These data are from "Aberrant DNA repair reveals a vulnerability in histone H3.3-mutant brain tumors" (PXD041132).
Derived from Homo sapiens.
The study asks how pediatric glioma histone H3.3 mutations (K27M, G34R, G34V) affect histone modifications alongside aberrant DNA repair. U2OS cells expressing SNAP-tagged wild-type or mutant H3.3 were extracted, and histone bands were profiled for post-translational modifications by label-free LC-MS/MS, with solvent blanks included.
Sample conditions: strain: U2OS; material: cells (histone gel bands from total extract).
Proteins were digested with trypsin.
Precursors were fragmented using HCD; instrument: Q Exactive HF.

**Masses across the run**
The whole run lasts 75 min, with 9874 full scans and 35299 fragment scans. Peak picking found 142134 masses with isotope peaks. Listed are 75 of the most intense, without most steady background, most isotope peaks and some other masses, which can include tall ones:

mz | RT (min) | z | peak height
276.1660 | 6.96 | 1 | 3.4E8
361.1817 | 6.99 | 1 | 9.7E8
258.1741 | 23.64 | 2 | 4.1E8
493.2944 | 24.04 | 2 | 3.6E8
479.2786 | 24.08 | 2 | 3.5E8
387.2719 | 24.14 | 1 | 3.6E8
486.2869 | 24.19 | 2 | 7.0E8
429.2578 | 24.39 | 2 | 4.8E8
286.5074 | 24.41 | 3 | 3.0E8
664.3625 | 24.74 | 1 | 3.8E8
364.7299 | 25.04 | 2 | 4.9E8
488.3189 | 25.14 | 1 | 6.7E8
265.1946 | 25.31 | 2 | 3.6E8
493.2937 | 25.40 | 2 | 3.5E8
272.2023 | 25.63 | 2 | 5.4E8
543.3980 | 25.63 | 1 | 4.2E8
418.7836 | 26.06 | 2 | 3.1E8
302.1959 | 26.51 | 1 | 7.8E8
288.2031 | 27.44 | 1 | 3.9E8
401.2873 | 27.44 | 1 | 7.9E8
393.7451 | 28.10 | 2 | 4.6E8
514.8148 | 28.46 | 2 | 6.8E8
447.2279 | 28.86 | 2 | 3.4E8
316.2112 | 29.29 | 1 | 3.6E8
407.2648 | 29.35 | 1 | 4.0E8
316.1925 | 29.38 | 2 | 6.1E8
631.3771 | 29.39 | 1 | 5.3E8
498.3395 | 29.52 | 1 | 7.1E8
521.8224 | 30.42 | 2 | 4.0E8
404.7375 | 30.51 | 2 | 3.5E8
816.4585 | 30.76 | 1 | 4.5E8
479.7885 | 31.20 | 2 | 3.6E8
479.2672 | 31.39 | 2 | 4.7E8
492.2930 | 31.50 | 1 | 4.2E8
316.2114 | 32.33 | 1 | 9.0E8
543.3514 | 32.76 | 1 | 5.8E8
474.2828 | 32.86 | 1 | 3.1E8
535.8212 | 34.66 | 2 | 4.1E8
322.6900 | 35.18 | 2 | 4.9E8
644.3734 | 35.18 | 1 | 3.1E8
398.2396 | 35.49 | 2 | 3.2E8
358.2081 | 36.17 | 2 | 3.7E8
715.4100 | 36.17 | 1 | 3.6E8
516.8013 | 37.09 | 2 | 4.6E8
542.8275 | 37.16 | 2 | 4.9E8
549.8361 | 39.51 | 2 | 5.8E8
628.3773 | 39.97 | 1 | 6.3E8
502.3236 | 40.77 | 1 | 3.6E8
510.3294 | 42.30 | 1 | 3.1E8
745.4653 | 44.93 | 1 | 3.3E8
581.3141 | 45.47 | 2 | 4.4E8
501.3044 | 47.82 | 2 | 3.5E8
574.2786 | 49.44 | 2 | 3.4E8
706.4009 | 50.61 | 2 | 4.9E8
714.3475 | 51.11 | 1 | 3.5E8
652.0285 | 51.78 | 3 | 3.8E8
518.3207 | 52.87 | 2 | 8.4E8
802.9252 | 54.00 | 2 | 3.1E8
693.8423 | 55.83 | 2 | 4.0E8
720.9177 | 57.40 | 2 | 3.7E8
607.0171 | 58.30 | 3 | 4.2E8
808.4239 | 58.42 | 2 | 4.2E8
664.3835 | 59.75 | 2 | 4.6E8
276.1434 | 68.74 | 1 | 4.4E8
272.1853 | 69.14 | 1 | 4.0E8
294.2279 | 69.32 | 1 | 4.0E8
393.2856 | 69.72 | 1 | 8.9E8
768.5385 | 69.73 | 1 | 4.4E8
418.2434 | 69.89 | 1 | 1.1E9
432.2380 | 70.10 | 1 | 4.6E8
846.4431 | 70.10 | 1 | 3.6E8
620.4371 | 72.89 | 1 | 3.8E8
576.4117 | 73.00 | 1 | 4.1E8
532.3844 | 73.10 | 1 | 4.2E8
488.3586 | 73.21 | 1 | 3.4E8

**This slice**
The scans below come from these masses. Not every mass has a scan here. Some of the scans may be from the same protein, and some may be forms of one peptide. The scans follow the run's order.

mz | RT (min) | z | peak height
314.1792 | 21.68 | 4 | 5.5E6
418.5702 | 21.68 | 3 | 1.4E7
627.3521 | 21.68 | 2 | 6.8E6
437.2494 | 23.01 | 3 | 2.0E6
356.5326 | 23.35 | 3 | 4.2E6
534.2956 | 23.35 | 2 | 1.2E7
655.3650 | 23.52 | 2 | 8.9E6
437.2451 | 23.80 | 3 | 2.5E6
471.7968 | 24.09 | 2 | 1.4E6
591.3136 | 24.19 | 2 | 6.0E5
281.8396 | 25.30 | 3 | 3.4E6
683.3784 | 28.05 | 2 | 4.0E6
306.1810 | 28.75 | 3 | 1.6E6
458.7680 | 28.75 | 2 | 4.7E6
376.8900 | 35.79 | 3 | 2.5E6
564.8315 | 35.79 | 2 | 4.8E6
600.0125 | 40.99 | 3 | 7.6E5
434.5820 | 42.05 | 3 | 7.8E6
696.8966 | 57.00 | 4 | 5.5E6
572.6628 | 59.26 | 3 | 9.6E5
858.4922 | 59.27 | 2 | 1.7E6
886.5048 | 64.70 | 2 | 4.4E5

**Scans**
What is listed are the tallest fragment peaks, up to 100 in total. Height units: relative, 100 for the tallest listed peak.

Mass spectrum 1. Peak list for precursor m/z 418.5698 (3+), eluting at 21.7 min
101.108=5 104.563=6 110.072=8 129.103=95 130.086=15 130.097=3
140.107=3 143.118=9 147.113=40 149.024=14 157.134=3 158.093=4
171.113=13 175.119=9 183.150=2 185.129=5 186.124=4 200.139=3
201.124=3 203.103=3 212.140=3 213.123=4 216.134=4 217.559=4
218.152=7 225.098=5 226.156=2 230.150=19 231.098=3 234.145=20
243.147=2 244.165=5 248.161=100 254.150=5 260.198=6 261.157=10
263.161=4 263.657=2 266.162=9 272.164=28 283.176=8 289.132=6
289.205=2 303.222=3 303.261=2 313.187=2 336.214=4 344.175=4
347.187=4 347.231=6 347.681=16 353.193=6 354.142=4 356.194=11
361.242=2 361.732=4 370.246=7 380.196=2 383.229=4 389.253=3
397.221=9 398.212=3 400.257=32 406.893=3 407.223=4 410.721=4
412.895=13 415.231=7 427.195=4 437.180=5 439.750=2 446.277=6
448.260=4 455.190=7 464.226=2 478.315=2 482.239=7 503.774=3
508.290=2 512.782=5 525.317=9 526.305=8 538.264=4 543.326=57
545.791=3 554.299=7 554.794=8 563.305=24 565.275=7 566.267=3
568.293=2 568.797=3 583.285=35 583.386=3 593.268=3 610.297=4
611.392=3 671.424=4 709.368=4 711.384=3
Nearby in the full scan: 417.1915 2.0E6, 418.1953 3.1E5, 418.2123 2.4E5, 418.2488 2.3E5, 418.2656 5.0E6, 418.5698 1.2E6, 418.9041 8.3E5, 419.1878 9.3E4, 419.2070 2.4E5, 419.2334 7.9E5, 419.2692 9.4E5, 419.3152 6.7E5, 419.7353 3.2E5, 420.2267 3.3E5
Marked peaks: {"129.10": "y1-H2O", "543.33": "y5", "147.11": "y1", "583.29": "b5", "272.16": "y5²⁺", "563.31": "y10²⁺", "230.15": "b2", "347.68": "b6-NH3²⁺", "130.09": "y1-NH3", "412.90": "precursor-NH3³⁺", "356.19": "b6²⁺", "261.16": "y2", "266.16": "internal HK", "397.22": "internal PGKN", "526.31": "y5-NH3", "110.07": "Imm-H", "283.18": "internal KPG", "554.79": "y10-NH3²⁺", "455.19": "internal TESH", "565.28": "b5-H2O", "482.24": "internal ESHK", "554.30": "b10²⁺", "446.28": "y4", "353.19": "internal SHK", "101.11": "a1", "225.10": "internal SH", "512.78": "y9²⁺", "448.26": "y8²⁺", "354.14": "internal ESH", "336.21": "y6²⁺", "347.19": "b6-H2O²⁺", "186.12": "internal GK", "213.12": "b2-NH3", "671.42": "y6", "711.38": "b6", "503.77": "y9-H2O²⁺", "545.79": "b10-NH3²⁺", "203.10": "internal TE-CO", "212.14": "b2-H2O", "231.10": "internal TE", "389.25": "y3", "263.66": "y5-NH3²⁺", "439.75": "y8-NH3²⁺", "226.16": "internal KP", "243.15": "y2-H2O"}
Top candidate: KTESHKPGKNK, probability 99%
From: Histone H2A type 2-B (H2AC21, Q8IUE6)

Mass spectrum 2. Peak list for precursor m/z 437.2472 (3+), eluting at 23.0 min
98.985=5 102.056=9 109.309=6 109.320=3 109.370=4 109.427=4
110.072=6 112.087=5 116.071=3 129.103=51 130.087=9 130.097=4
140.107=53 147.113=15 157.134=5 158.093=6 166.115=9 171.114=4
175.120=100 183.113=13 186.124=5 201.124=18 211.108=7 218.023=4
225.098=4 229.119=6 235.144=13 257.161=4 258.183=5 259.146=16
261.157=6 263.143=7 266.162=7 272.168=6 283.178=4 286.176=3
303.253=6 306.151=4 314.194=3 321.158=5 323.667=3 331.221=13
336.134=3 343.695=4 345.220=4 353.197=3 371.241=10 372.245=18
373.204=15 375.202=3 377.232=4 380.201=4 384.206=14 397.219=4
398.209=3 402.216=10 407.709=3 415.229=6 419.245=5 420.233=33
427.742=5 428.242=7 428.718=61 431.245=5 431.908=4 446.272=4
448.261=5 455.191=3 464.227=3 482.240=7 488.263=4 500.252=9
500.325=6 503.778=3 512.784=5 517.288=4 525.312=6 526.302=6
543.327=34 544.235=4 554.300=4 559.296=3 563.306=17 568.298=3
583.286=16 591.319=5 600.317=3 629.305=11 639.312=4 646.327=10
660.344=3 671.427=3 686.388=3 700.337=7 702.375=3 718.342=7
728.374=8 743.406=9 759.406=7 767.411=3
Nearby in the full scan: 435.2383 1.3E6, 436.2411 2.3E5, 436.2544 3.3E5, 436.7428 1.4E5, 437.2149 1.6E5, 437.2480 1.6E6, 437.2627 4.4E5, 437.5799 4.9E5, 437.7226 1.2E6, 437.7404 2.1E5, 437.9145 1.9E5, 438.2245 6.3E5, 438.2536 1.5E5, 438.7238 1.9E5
Relative to scan 1, the neutral mass is about 56.03 Da heavier. Shared peaks include scan 1's y2, y4, y5, y5²⁺, y6, y8²⁺, y9²⁺ and y10²⁺. Shifted by that mass, divided by the ion's charge: scan 1's b2 to 286.18, b5 to 639.31, b6 to 767.41, b6²⁺ to 384.21.
Marked peaks: {"129.10": "y1-H2O", "543.33": "y5", "563.31": "y10²⁺", "147.11": "y1", "384.21": "b6²⁺", "371.24": "y3-H2O", "130.09": "y1-NH3", "102.06": "Imm-E", "261.16": "y2", "110.07": "Imm-H", "526.30": "y5-NH3", "272.17": "y5²⁺", "512.78": "y9²⁺", "448.26": "y8²⁺", "431.25": "precursor-H2O³⁺", "157.13": "a1", "258.18": "a2", "639.31": "b5", "446.27": "y4", "554.30": "y10-H2O²⁺", "375.20": "b6-H2O²⁺", "503.78": "y9-H2O²⁺", "767.41": "b6", "286.18": "b2", "671.43": "y6"}
Top candidate: K(prop)TESHKPGKNK, probability 85%; none of these, probability 15%
From: Histone H2A type 2-B (H2AC21, Q8IUE6)

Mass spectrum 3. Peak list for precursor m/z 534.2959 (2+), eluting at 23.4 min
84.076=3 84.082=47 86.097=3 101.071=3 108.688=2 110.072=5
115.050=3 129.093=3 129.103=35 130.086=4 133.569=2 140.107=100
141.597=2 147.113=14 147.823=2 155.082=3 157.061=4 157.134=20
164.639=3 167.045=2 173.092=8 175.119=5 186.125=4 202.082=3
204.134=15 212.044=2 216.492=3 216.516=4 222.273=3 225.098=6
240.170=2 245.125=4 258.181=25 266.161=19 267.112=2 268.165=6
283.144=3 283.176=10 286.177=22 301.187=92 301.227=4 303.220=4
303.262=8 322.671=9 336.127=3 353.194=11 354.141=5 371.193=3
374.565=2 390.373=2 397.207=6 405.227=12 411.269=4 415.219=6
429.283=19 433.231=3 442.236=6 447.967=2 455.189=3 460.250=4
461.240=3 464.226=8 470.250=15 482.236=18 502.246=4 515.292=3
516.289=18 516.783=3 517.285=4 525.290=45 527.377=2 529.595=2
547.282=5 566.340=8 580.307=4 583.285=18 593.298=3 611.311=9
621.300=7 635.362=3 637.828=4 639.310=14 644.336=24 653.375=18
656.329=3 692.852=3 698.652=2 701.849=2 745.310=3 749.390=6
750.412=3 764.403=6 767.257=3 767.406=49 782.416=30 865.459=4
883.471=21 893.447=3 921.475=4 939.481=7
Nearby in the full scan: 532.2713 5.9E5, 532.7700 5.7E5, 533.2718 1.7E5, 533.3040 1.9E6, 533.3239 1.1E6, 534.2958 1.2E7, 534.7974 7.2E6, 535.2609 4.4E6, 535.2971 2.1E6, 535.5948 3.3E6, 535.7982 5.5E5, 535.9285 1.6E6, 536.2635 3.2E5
Relative to scan 2, this peptide measures about 242.14 Da lighter. Recurring here: scan 2's b2, b5, b6 and y1. Shifted by that mass, divided by the ion's charge: that scan's y4 to 204.13 (y2 here), y5 to 301.19 (y3 here), y6 to 429.28 (y4 here), y10²⁺ to 442.24 (y8²⁺ here).
Marked peaks: {"301.19": "y3", "767.41": "b6", "84.08": "Imm-K-NH3", "525.29": "precursor-H2O²⁺", "129.10": "y1-H2O", "782.42": "y7", "258.18": "a2", "286.18": "b2", "883.47": "y8", "157.13": "a1", "429.28": "y4", "266.16": "internal HK", "482.24": "internal ESHK", "653.38": "y6", "204.13": "y2", "639.31": "b5", "147.11": "y1", "353.19": "internal SHK", "283.18": "y3-H2O", "611.31": "a5", "566.34": "y5", "621.30": "b5-H2O", "442.24": "y8²⁺", "749.39": "b6-H2O", "764.40": "y7-H2O", "397.21": "b3-H2O", "225.10": "internal SH", "415.22": "b3", "268.17": "b2-H2O", "110.07": "Imm-H", "354.14": "internal ESH", "921.48": "b8", "865.46": "y8-H2O", "186.13": "y2-H2O", "130.09": "y1-NH3", "411.27": "y4-H2O", "502.25": "b4", "635.36": "y6-H2O", "461.24": "b8²⁺", "433.23": "y8-H2O²⁺", "455.19": "internal TESH", "155.08": "internal PG"}
Top candidate: K(prop)TESHKPGK, probability 85%; none of these, probability 15%
From: Histone H2A type 2-B (H2AC21, Q8IUE6)

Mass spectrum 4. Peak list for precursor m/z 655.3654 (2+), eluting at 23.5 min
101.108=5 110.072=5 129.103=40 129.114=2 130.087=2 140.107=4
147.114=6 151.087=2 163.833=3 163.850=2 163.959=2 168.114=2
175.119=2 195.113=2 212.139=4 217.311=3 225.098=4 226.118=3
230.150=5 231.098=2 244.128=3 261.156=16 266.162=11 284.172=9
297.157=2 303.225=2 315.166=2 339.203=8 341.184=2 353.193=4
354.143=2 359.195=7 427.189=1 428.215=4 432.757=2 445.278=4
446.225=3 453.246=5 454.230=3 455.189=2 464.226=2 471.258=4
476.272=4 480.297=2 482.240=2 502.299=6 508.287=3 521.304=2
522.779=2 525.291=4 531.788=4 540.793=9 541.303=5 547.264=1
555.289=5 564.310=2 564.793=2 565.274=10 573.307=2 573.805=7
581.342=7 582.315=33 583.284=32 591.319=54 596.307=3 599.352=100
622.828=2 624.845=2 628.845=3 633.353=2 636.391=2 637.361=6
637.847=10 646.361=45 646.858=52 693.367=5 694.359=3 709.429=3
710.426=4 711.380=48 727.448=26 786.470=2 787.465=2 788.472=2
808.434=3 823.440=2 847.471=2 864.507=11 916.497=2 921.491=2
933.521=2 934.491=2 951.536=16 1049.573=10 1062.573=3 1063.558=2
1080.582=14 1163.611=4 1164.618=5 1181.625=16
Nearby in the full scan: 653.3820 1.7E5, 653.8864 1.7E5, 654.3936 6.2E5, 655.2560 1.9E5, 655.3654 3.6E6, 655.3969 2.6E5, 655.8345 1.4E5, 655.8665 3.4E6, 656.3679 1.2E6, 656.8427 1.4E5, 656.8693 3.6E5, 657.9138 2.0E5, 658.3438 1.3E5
Relative to scan 1, the neutral mass is about 56.03 Da heavier. The peaks in common include scan 1's b2, b5, b6, y1 and y2. Moved by the same mass, divided by the ion's charge: scan 1's b10²⁺ to 582.32, y3 to 445.28, y4 to 502.30, y5 to 599.35, y6 to 727.45.
Marked peaks: {"599.35": "y5", "591.32": "y10²⁺", "646.86": "precursor-NH3²⁺", "711.38": "b6", "646.36": "precursor-H2O²⁺", "129.10": "y1-H2O", "582.32": "b10²⁺", "583.28": "b5", "727.45": "y6", "1181.63": "y10", "261.16": "y2", "951.54": "y8", "1080.58": "y9", "266.16": "internal HK", "864.51": "y7", "565.27": "b5-H2O", "1049.57": "b9", "540.79": "y9²⁺", "339.20": "internal PGK(prop)", "359.20": "b3", "573.81": "b10-NH3²⁺", "147.11": "y1", "502.30": "y4", "110.07": "Imm-H", "230.15": "b2", "555.29": "a5", "453.25": "internal PGK(prop)N", "693.37": "b6-H2O", "1164.62": "b10 13C", "101.11": "a1", "212.14": "b2-H2O", "531.79": "y9-H2O²⁺", "525.29": "b9²⁺", "1163.61": "b10", "476.27": "y8²⁺", "710.43": "y6-NH3", "445.28": "y3", "225.10": "internal SH", "353.19": "internal SHK", "428.22": "b4-H2O", "694.36": "b6-NH3", "1062.57": "y9-H2O", "446.23": "b4", "808.43": "b7", "244.13": "y2-NH3", "432.76": "y7²⁺", "455.19": "internal TESH", "130.09": "y1-NH3", "231.10": "internal TE", "482.24": "internal ESHK", "933.52": "y8-H2O", "341.18": "b3-H2O", "354.14": "internal ESH", "1063.56": "y9-NH3", "573.31": "b10-H2O²⁺"}
Top candidate: KTESHKPGK(prop)NK, probability 90%
From: Histone H2A type 2-B (H2AC21, Q8IUE6)

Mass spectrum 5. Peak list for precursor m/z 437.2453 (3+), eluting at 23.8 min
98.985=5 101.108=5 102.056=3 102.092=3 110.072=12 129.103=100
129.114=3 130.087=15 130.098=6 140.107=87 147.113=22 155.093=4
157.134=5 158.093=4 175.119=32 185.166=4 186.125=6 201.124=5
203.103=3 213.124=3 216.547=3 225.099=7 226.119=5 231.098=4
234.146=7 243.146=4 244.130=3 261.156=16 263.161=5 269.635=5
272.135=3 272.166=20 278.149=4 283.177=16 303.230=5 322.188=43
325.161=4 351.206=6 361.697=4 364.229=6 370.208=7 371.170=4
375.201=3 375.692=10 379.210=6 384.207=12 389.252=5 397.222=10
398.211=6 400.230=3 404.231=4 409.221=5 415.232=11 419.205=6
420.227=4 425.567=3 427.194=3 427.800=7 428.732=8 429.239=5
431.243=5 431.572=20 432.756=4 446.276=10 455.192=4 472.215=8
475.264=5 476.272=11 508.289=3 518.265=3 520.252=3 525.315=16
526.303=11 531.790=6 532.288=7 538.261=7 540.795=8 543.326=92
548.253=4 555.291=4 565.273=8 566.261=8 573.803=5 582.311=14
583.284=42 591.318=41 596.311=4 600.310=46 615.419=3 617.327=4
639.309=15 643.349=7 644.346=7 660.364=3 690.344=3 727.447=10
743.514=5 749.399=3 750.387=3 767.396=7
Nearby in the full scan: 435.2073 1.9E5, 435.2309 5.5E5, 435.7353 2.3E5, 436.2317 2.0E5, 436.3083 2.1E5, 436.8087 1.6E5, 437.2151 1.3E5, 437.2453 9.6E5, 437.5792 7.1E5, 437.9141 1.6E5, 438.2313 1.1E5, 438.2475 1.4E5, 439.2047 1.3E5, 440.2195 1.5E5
Same neutral mass as scan 4, at another charge and at about the same time. A modification may sit on another residue here, which would move the fragments between the two sites. The peaks in common include that scan's b10²⁺, y1, y2, y6, y7²⁺, y8²⁺, y9²⁺ and y10²⁺.
Marked peaks: {"129.10": "y1-H2O", "543.33": "y5", "322.19": "internal HK(prop)", "583.28": "b5", "591.32": "y10²⁺", "147.11": "y1", "431.57": "precursor-NH3³⁺", "272.17": "y5²⁺", "283.18": "internal PGK", "261.16": "y2", "130.09": "y1-NH3", "582.31": "b10²⁺", "110.07": "Imm-H", "384.21": "b6²⁺", "476.27": "y8²⁺", "526.30": "y5-NH3", "446.28": "y4", "397.22": "internal PGKN", "375.69": "b6-NH3²⁺", "727.45": "y6", "565.27": "b5-H2O", "566.26": "b5-NH3", "540.80": "y9²⁺", "225.10": "internal SH", "538.26": "internal ESHK(prop)", "532.29": "y9-H2O²⁺ 13C", "531.79": "y9-H2O²⁺", "364.23": "y6²⁺", "186.13": "internal GK", "573.80": "b10-NH3²⁺", "409.22": "internal SHK(prop)", "389.25": "y3", "431.24": "precursor-H2O³⁺", "101.11": "a1", "432.76": "y7²⁺", "243.15": "y2-H2O", "555.29": "a5", "455.19": "internal TESH", "231.10": "internal TE", "203.10": "internal TE-CO", "244.13": "y2-NH3", "213.12": "b2-NH3", "102.06": "Imm-E", "749.40": "b6-H2O", "375.20": "b6-H2O²⁺"}
Top candidate: KTESHK(prop)PGKNK, probability 90%
From: Histone H2A type 2-B (H2AC21, Q8IUE6)

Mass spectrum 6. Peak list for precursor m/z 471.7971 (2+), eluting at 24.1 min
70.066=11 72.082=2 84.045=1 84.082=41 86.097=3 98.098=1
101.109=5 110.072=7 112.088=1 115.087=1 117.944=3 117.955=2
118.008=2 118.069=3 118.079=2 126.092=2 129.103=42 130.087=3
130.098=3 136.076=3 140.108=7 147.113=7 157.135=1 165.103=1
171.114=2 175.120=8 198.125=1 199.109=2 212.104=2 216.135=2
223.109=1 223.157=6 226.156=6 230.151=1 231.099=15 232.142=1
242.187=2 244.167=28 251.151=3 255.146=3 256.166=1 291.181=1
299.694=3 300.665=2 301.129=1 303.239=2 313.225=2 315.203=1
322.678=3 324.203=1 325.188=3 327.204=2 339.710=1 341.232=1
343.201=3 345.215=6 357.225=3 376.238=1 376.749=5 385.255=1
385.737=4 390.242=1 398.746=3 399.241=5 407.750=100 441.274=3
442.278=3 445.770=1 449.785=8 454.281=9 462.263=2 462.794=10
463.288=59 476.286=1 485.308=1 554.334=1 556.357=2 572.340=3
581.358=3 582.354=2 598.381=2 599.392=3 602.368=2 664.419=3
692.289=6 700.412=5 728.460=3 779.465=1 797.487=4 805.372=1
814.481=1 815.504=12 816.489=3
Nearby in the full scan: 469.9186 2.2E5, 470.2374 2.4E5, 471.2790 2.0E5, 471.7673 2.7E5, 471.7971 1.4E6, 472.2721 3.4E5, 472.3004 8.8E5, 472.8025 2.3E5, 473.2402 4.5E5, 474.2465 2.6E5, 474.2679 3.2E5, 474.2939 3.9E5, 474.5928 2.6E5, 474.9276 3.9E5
Marked peaks: no ion series assigned
Top candidate: unassigned

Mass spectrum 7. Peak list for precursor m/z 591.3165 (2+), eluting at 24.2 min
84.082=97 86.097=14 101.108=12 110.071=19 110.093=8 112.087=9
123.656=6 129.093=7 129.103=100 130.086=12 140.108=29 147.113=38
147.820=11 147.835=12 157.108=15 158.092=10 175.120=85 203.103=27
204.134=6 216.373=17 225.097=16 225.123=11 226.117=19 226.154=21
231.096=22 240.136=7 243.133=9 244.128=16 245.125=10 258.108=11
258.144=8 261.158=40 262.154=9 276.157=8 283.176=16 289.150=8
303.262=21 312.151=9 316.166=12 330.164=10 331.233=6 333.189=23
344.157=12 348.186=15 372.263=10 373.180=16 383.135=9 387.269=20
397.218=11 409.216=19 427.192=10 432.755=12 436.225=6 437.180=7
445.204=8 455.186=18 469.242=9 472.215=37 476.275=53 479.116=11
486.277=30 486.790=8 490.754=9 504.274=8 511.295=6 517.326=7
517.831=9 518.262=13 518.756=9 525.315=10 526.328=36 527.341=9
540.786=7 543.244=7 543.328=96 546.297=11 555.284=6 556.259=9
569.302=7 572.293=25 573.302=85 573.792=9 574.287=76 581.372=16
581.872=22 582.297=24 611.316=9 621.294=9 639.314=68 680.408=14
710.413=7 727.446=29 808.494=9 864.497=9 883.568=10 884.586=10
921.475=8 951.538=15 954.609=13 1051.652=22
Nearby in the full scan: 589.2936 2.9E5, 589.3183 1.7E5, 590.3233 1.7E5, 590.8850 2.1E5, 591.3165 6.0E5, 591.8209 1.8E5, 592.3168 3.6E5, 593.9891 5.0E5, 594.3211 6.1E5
Against scan 5, this peptide measures about 128.10 Da lighter. Recurring here: scan 5's y1, y2, y5, y6, y7²⁺, y8²⁺ and y9²⁺. Moved by the same mass, divided by the ion's charge: scan 5's b5 to 455.19 (b4 here), b10²⁺ to 518.26 (b9²⁺ here).
Marked peaks: {"129.10": "y1-H2O", "84.08": "Imm-K-NH3", "543.33": "y5", "639.31": "b5", "476.28": "y8²⁺", "261.16": "y2", "147.11": "y1", "727.45": "y6", "203.10": "a2", "231.10": "b2", "110.07": "Imm-H", "409.22": "internal SHK(prop)", "455.19": "b4", "244.13": "y2-NH3", "283.18": "internal PGK", "951.54": "y8", "518.26": "b9²⁺", "130.09": "y1-NH3", "432.76": "y7²⁺", "101.11": "Imm-K", "397.22": "internal PGKN", "427.19": "a4", "864.50": "y7", "611.32": "a5", "621.29": "b5-H2O", "921.48": "b8", "540.79": "y9²⁺", "710.41": "y6-NH3", "437.18": "b4-H2O"}
Top candidate: TESHK(prop)PGKNK, probability 90%
From: Histone H2A type 2-B (H2AC21, Q8IUE6)

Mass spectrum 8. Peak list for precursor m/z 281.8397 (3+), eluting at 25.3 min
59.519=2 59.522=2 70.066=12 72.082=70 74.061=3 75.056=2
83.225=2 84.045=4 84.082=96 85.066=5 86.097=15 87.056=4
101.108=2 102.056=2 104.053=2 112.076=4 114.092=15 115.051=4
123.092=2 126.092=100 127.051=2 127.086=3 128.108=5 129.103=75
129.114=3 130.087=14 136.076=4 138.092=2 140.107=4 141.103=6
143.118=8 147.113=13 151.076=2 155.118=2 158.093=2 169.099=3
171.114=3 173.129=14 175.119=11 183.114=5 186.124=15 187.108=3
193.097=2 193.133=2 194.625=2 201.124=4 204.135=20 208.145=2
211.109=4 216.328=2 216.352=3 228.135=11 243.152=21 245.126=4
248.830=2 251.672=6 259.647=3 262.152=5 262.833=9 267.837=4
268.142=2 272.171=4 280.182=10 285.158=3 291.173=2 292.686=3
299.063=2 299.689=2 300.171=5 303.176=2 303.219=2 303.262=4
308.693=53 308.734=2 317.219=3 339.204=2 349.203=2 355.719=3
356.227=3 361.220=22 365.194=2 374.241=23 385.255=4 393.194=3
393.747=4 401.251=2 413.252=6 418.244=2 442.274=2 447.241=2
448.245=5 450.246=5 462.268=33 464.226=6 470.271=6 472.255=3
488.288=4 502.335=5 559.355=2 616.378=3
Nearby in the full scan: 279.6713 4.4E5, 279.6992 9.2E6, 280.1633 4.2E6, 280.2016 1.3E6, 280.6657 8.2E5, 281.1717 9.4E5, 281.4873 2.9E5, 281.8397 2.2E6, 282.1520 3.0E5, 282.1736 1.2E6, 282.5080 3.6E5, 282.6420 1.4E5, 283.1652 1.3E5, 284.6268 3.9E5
Marked peaks: no ion series assigned
Top candidate: no confident match

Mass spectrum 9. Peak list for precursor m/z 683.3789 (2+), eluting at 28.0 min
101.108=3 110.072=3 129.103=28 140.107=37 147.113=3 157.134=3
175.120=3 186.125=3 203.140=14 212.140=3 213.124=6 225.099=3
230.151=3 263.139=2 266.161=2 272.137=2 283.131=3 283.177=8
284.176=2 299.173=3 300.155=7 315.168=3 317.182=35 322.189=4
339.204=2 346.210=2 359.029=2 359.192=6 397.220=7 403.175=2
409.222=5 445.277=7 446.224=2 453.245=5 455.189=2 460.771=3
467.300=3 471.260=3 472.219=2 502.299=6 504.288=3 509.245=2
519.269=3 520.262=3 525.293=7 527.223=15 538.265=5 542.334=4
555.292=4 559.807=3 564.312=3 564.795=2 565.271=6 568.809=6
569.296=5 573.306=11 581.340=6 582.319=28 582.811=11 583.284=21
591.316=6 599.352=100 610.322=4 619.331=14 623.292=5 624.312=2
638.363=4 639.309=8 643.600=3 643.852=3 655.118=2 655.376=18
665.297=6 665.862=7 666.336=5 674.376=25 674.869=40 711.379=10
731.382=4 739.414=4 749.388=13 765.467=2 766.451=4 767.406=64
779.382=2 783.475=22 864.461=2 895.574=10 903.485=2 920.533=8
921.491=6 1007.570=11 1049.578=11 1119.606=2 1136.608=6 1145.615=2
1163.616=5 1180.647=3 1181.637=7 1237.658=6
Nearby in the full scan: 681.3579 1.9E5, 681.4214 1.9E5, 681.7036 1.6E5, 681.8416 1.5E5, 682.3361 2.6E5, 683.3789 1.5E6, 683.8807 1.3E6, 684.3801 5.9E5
Marked peaks: no ion series assigned
Top candidate: no peptide assigned

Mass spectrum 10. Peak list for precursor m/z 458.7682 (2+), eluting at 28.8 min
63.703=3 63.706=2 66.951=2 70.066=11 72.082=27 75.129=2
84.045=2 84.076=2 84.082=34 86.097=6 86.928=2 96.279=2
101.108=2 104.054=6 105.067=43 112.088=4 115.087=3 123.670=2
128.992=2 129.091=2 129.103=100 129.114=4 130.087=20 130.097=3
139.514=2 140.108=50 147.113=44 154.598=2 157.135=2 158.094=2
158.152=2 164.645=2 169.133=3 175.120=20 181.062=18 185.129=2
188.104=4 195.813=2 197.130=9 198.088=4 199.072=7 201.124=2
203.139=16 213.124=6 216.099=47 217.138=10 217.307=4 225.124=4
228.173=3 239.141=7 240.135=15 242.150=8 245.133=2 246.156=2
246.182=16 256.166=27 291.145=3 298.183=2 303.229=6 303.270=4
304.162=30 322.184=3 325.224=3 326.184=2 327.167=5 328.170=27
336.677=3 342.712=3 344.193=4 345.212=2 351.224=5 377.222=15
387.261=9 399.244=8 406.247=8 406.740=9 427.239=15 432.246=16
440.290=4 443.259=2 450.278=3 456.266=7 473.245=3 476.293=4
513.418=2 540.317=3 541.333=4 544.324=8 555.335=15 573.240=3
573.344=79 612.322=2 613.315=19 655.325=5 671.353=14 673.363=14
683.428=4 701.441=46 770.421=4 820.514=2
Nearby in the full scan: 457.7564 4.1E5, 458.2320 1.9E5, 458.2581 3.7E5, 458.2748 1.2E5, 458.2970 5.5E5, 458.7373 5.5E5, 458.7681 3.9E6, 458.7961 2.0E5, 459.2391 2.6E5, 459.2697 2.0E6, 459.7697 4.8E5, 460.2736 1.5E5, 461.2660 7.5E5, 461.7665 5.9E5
Marked peaks: {"129.10": "y1-H2O", "573.34": "y5", "216.10": "b2", "701.44": "y6", "147.11": "y1", "84.08": "Imm-K-NH3", "72.08": "Imm-V", "328.17": "internal PVM", "130.09": "y1-NH3", "246.18": "y2", "377.22": "y3", "427.24": "internal PVMV", "671.35": "b6", "70.07": "Imm-P", "406.74": "y7-NH3²⁺", "199.07": "b2-NH3", "456.27": "internal KPVM", "104.05": "Imm-M", "327.17": "b3-NH3", "351.22": "y6²⁺", "770.42": "b7", "198.09": "b2-H2O", "344.19": "b3", "476.29": "y4", "188.10": "a2", "228.17": "y2-H2O", "325.22": "internal KPV", "540.32": "b5", "342.71": "y6-NH3²⁺", "84.05": "Imm-Q-NH3", "101.11": "Imm-K", "326.18": "b3-H2O"}
Top candidate: SQKPVMVK, probability 99%
From: Large ribosomal subunit protein eL28 (RPL28, P46779)

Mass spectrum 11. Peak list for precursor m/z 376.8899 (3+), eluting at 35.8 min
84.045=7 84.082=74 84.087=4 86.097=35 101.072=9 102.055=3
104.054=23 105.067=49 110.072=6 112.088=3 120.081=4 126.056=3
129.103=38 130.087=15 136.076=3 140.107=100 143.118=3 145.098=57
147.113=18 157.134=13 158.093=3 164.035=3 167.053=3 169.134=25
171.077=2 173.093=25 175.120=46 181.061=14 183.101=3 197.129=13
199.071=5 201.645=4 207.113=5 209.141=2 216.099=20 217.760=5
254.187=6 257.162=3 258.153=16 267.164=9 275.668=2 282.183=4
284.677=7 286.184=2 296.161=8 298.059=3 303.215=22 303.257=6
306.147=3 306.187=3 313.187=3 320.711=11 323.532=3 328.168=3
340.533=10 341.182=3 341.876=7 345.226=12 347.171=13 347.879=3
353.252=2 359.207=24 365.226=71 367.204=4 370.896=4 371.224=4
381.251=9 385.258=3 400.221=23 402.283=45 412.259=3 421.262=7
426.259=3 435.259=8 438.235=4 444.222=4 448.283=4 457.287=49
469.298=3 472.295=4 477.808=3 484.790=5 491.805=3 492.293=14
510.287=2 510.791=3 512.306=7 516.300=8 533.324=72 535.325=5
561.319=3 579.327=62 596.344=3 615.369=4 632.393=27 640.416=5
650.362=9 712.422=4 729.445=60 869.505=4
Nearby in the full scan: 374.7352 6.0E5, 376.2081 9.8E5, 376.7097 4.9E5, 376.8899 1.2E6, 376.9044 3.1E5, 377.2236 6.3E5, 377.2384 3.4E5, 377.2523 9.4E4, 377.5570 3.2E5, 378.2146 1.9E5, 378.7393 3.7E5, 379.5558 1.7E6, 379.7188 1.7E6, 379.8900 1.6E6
Marked peaks: {"84.08": "Imm-K-NH3", "533.32": "y4", "365.23": "y6²⁺", "729.45": "y6", "457.29": "y7²⁺", "175.12": "y1", "402.28": "y3", "632.39": "y5", "104.05": "Imm-M", "400.22": "b3", "303.22": "y2", "216.10": "b2", "101.07": "Imm-Q", "267.16": "y4²⁺", "381.25": "internal K(prop)PV", "516.30": "y4-NH3", "84.05": "Imm-Q-NH3", "199.07": "b2-NH3", "712.42": "y6-NH3", "201.65": "y3²⁺", "615.37": "y5-NH3", "596.34": "b5", "385.26": "y3-NH3", "328.17": "internal PVM", "158.09": "y1-NH3", "112.09": "Imm-R-NH3", "347.88": "y8³⁺"}
Top candidate: SQK(prop)PVMVKR, probability 90%
From: Large ribosomal subunit protein eL28 (RPL28, P46779)

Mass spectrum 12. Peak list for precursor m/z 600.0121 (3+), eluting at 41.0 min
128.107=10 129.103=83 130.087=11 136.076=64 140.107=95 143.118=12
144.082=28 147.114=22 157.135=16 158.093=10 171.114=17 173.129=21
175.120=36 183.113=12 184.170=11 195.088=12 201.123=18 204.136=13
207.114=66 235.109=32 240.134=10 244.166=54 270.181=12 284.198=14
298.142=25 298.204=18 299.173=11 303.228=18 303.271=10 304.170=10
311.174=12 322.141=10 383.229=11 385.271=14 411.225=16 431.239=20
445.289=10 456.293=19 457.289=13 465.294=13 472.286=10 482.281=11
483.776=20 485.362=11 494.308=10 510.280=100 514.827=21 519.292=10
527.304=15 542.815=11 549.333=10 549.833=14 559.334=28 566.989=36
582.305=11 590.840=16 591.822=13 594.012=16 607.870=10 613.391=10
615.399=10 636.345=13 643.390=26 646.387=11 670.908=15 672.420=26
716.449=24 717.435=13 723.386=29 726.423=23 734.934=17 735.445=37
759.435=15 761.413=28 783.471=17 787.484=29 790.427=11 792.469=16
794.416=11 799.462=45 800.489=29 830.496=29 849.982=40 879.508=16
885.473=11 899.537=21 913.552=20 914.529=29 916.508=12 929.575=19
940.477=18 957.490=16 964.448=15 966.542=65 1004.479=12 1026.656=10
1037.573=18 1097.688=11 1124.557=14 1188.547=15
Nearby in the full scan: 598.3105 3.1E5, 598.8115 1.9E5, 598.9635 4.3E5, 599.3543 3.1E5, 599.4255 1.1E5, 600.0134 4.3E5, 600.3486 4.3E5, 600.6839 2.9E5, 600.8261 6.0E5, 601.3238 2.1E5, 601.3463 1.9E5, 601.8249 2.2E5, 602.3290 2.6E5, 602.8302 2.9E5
Marked peaks: {"799.46": "y13²⁺", "849.98": "y14²⁺", "566.99": "y14³⁺", "175.12": "y1", "800.49": "y6", "559.33": "y4", "672.42": "y5", "726.42": "y12-NH3²⁺", "173.13": "a2", "431.24": "y3", "913.55": "y7", "201.12": "b2", "734.93": "y12²⁺", "594.01": "precursor-H2O³⁺", "670.91": "y11²⁺", "457.29": "y7²⁺", "183.11": "b2-H2O", "1097.69": "y9", "885.47": "b8", "613.39": "y10²⁺", "158.09": "y1-NH3", "1026.66": "y8"}
Top candidate: VTEQDKAILQLKQQR, probability 99%
From: Charged multivesicular body protein 6 (CHMP6, Q96FZ7)
Further peaks fit a co-eluting peptide: YASSANLHLPK [z=2] - y1 147.11, b2 235.11, y2 244.17, b3 322.14, y4 494.31, y8 879.51, b9 957.49, y9 966.54, y10 1037.57

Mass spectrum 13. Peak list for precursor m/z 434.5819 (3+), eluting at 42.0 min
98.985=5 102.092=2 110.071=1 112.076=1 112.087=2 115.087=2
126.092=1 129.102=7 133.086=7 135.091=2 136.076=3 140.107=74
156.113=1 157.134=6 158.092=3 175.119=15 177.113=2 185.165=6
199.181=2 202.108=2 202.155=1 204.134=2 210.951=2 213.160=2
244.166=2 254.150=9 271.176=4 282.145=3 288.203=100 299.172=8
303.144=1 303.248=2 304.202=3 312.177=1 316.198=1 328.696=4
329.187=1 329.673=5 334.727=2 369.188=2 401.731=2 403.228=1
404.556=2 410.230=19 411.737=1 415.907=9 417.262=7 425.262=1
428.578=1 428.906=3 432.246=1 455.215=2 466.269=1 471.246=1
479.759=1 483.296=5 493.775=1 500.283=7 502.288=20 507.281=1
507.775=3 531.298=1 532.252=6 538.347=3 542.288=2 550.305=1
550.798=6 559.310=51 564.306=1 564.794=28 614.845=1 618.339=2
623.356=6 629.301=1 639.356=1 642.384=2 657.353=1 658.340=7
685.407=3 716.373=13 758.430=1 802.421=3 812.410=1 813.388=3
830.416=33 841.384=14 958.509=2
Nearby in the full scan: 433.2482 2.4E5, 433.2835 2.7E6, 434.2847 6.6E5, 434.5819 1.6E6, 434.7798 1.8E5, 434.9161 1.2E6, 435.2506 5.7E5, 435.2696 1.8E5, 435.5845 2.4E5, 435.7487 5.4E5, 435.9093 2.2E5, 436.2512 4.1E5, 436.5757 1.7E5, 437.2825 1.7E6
Marked peaks: {"288.20": "y2", "559.31": "y8²⁺", "502.29": "y7²⁺", "410.23": "y6²⁺", "175.12": "y1", "299.17": "b2", "500.28": "y4", "550.80": "y8-NH3²⁺", "532.25": "internal YRPD", "157.13": "a1", "483.30": "b3", "271.18": "a2", "328.70": "y5²⁺", "428.91": "precursor-NH3³⁺", "507.78": "b7²⁺", "282.15": "b2-NH3", "802.42": "y6-NH3", "136.08": "Imm-Y", "158.09": "y1-NH3", "369.19": "internal RPD", "401.73": "b5²⁺", "618.34": "internal NK(prop)YR", "112.09": "Imm-R-NH3", "639.36": "y5-NH3", "466.27": "b3-NH3", "403.23": "y3", "428.58": "precursor-H2O³⁺", "550.31": "y8-H2O²⁺", "493.78": "y7-NH3²⁺"}
Top candidate: K(prop)NK(prop)YRPDLR, probability 80%; (prop)-KNK(prop)YRPDLR, probability 10%
From: Large ribosomal subunit protein eL28 (RPL28, P46779)

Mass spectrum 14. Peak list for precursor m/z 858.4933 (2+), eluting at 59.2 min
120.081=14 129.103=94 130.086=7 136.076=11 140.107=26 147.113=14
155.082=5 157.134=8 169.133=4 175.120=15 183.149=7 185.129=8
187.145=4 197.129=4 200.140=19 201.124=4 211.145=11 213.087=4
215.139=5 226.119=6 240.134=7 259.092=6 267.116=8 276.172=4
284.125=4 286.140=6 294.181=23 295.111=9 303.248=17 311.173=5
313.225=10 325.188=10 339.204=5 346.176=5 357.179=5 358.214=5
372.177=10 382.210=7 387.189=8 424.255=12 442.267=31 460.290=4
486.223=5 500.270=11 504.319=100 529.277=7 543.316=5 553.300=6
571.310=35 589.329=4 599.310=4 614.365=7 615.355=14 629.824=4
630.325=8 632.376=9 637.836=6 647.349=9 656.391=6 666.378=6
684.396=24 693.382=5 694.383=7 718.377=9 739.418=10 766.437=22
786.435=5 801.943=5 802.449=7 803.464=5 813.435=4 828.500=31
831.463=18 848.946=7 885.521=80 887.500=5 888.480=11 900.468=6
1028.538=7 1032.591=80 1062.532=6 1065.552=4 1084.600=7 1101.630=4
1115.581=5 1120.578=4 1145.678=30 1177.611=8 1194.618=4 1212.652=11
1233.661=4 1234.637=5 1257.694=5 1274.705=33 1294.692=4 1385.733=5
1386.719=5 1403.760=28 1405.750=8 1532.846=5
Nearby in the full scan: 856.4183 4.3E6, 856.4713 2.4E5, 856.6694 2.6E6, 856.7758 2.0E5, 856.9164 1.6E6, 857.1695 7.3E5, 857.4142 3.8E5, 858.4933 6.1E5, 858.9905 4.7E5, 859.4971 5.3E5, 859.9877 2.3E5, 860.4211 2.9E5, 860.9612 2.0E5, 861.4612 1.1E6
Marked peaks: {"504.32": "y4", "129.10": "y1-H2O", "1032.59": "y9", "885.52": "y8", "571.31": "b5", "1274.71": "y11", "828.50": "y7", "442.27": "b4", "1145.68": "y10", "1403.76": "y12", "684.40": "b6", "294.18": "y2", "766.44": "y13²⁺", "200.14": "internal AK", "831.46": "b7", "120.08": "Imm-F", "615.36": "y5-NH3", "147.11": "y1", "424.26": "b4-H2O", "211.15": "internal PL", "1212.65": "b11", "500.27": "internal KEEI", "888.48": "b8", "372.18": "internal EEI", "313.23": "b3", "325.19": "internal PVQ", "632.38": "y5", "185.13": "b2", "387.19": "internal KEE", "157.13": "a2", "802.45": "y14²⁺ 13C", "130.09": "y1-NH3", "1084.60": "b10", "183.15": "internal PL-CO", "382.21": "internal GPVQ", "259.09": "internal EE", "666.38": "b6-H2O", "553.30": "b5-H2O", "226.12": "internal QP", "543.32": "a5", "1257.69": "y11-NH3", "801.94": "y14²⁺", "358.21": "internal PLF", "339.20": "internal QPL", "155.08": "internal GP", "1386.72": "y12-NH3", "1385.73": "y12-H2O", "803.46": "a7", "693.38": "y12-H2O²⁺", "276.17": "y2-H2O", "169.13": "internal PV-CO", "197.13": "internal PV"}
Top candidate: IAKEEIFGPVQPLFK, probability 99%
From: Aldehyde dehydrogenase X, mitochondrial (ALDH1B1, P30837)

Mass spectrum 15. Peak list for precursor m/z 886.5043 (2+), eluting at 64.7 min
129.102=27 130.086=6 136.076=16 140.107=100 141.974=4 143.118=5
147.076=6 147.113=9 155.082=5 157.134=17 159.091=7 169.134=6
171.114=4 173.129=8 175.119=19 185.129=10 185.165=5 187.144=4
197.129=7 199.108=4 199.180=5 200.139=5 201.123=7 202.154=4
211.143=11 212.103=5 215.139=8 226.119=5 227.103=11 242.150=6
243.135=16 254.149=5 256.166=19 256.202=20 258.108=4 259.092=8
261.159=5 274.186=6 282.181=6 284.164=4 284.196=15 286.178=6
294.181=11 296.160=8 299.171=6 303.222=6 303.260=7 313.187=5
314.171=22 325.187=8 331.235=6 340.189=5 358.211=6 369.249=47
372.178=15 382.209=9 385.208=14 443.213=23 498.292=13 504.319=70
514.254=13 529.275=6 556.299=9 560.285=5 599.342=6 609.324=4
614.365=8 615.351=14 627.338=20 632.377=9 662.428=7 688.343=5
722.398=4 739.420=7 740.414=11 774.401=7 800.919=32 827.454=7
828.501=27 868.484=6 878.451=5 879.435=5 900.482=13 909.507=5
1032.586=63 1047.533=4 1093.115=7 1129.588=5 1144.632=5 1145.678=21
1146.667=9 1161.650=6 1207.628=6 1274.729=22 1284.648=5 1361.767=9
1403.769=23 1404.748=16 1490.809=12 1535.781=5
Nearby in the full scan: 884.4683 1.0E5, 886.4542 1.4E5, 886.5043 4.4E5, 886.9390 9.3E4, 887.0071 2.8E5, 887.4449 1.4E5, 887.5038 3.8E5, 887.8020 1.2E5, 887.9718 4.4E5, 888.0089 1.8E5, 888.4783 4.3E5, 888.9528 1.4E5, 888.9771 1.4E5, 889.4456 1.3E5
Compared with scan 14, the neutral mass is about 56.02 Da heavier. The peaks in common include that scan's y2, y4, y5, y7, y9, y10, y11 and y12. Moved by the same mass: that scan's b3 to 369.25, b4 to 498.29, b5 to 627.34, b6 to 740.41.
Marked peaks: {"504.32": "y4", "1032.59": "y9", "369.25": "b3", "129.10": "y1-H2O", "828.50": "y7", "1403.77": "y12", "443.21": "internal K(prop)EE", "1274.73": "y11", "1145.68": "y10", "627.34": "b5", "157.13": "a2", "372.18": "internal EEI", "615.35": "y5-NH3", "385.21": "internal AK(prop)E", "514.25": "internal AK(prop)EE", "498.29": "b4", "740.41": "b6", "294.18": "y2", "185.13": "b2", "147.11": "y1", "556.30": "internal K(prop)EEI", "382.21": "internal GPVQ", "632.38": "y5", "325.19": "internal PVQ", "358.21": "internal PLF", "130.09": "y1-NH3", "868.48": "y8-NH3", "599.34": "a5", "254.15": "internal GPV", "609.32": "b5-H2O", "722.40": "b6-H2O"}
Top candidate: IAK(prop)EEIFGPVQPLFK, probability 90%
From: Aldehyde dehydrogenase X, mitochondrial (ALDH1B1, P30837)

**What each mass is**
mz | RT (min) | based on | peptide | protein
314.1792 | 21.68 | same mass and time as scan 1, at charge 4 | KTESHKPGKNK | H2AC21
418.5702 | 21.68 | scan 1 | KTESHKPGKNK | H2AC21
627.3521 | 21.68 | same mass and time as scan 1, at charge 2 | KTESHKPGKNK | H2AC21
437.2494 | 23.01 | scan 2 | K(prop)TESHKPGKNK | H2AC21
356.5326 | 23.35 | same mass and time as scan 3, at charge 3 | K(prop)TESHKPGK | H2AC21
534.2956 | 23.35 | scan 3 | K(prop)TESHKPGK | H2AC21
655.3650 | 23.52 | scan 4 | KTESHKPGK(prop)NK | H2AC21
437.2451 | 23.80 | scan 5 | KTESHK(prop)PGKNK | H2AC21
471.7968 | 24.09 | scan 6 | no label | -
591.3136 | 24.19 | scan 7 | TESHK(prop)PGKNK | H2AC21
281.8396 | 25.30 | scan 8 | no label | -
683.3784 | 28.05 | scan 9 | no label | -
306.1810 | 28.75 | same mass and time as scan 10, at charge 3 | SQKPVMVK | RPL28
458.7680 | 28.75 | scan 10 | SQKPVMVK | RPL28
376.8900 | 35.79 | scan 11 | SQK(prop)PVMVKR | RPL28
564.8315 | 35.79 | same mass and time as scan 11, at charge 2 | SQK(prop)PVMVKR | RPL28
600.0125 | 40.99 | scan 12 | VTEQDKAILQLKQQR | CHMP6
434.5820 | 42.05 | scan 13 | K(prop)NK(prop)YRPDLR (site uncertain) | RPL28
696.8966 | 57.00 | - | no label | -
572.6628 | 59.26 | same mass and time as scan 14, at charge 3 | IAKEEIFGPVQPLFK | ALDH1B1
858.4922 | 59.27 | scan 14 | IAKEEIFGPVQPLFK | ALDH1B1
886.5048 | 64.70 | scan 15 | IAK(prop)EEIFGPVQPLFK | ALDH1B1

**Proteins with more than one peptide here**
- Scans 1, 2, 3, 4, 5 and 7: 3 peptides of Histone H2A type 2-B (H2AC21, Q8IUE6). These scans cover residues 120-130 of its 130 residues.
- Scans 10, 11 and 13: 3 peptides of Large ribosomal subunit protein eL28 (RPL28, P46779). These scans cover residues 99-107 and 120-128 of its 137 residues.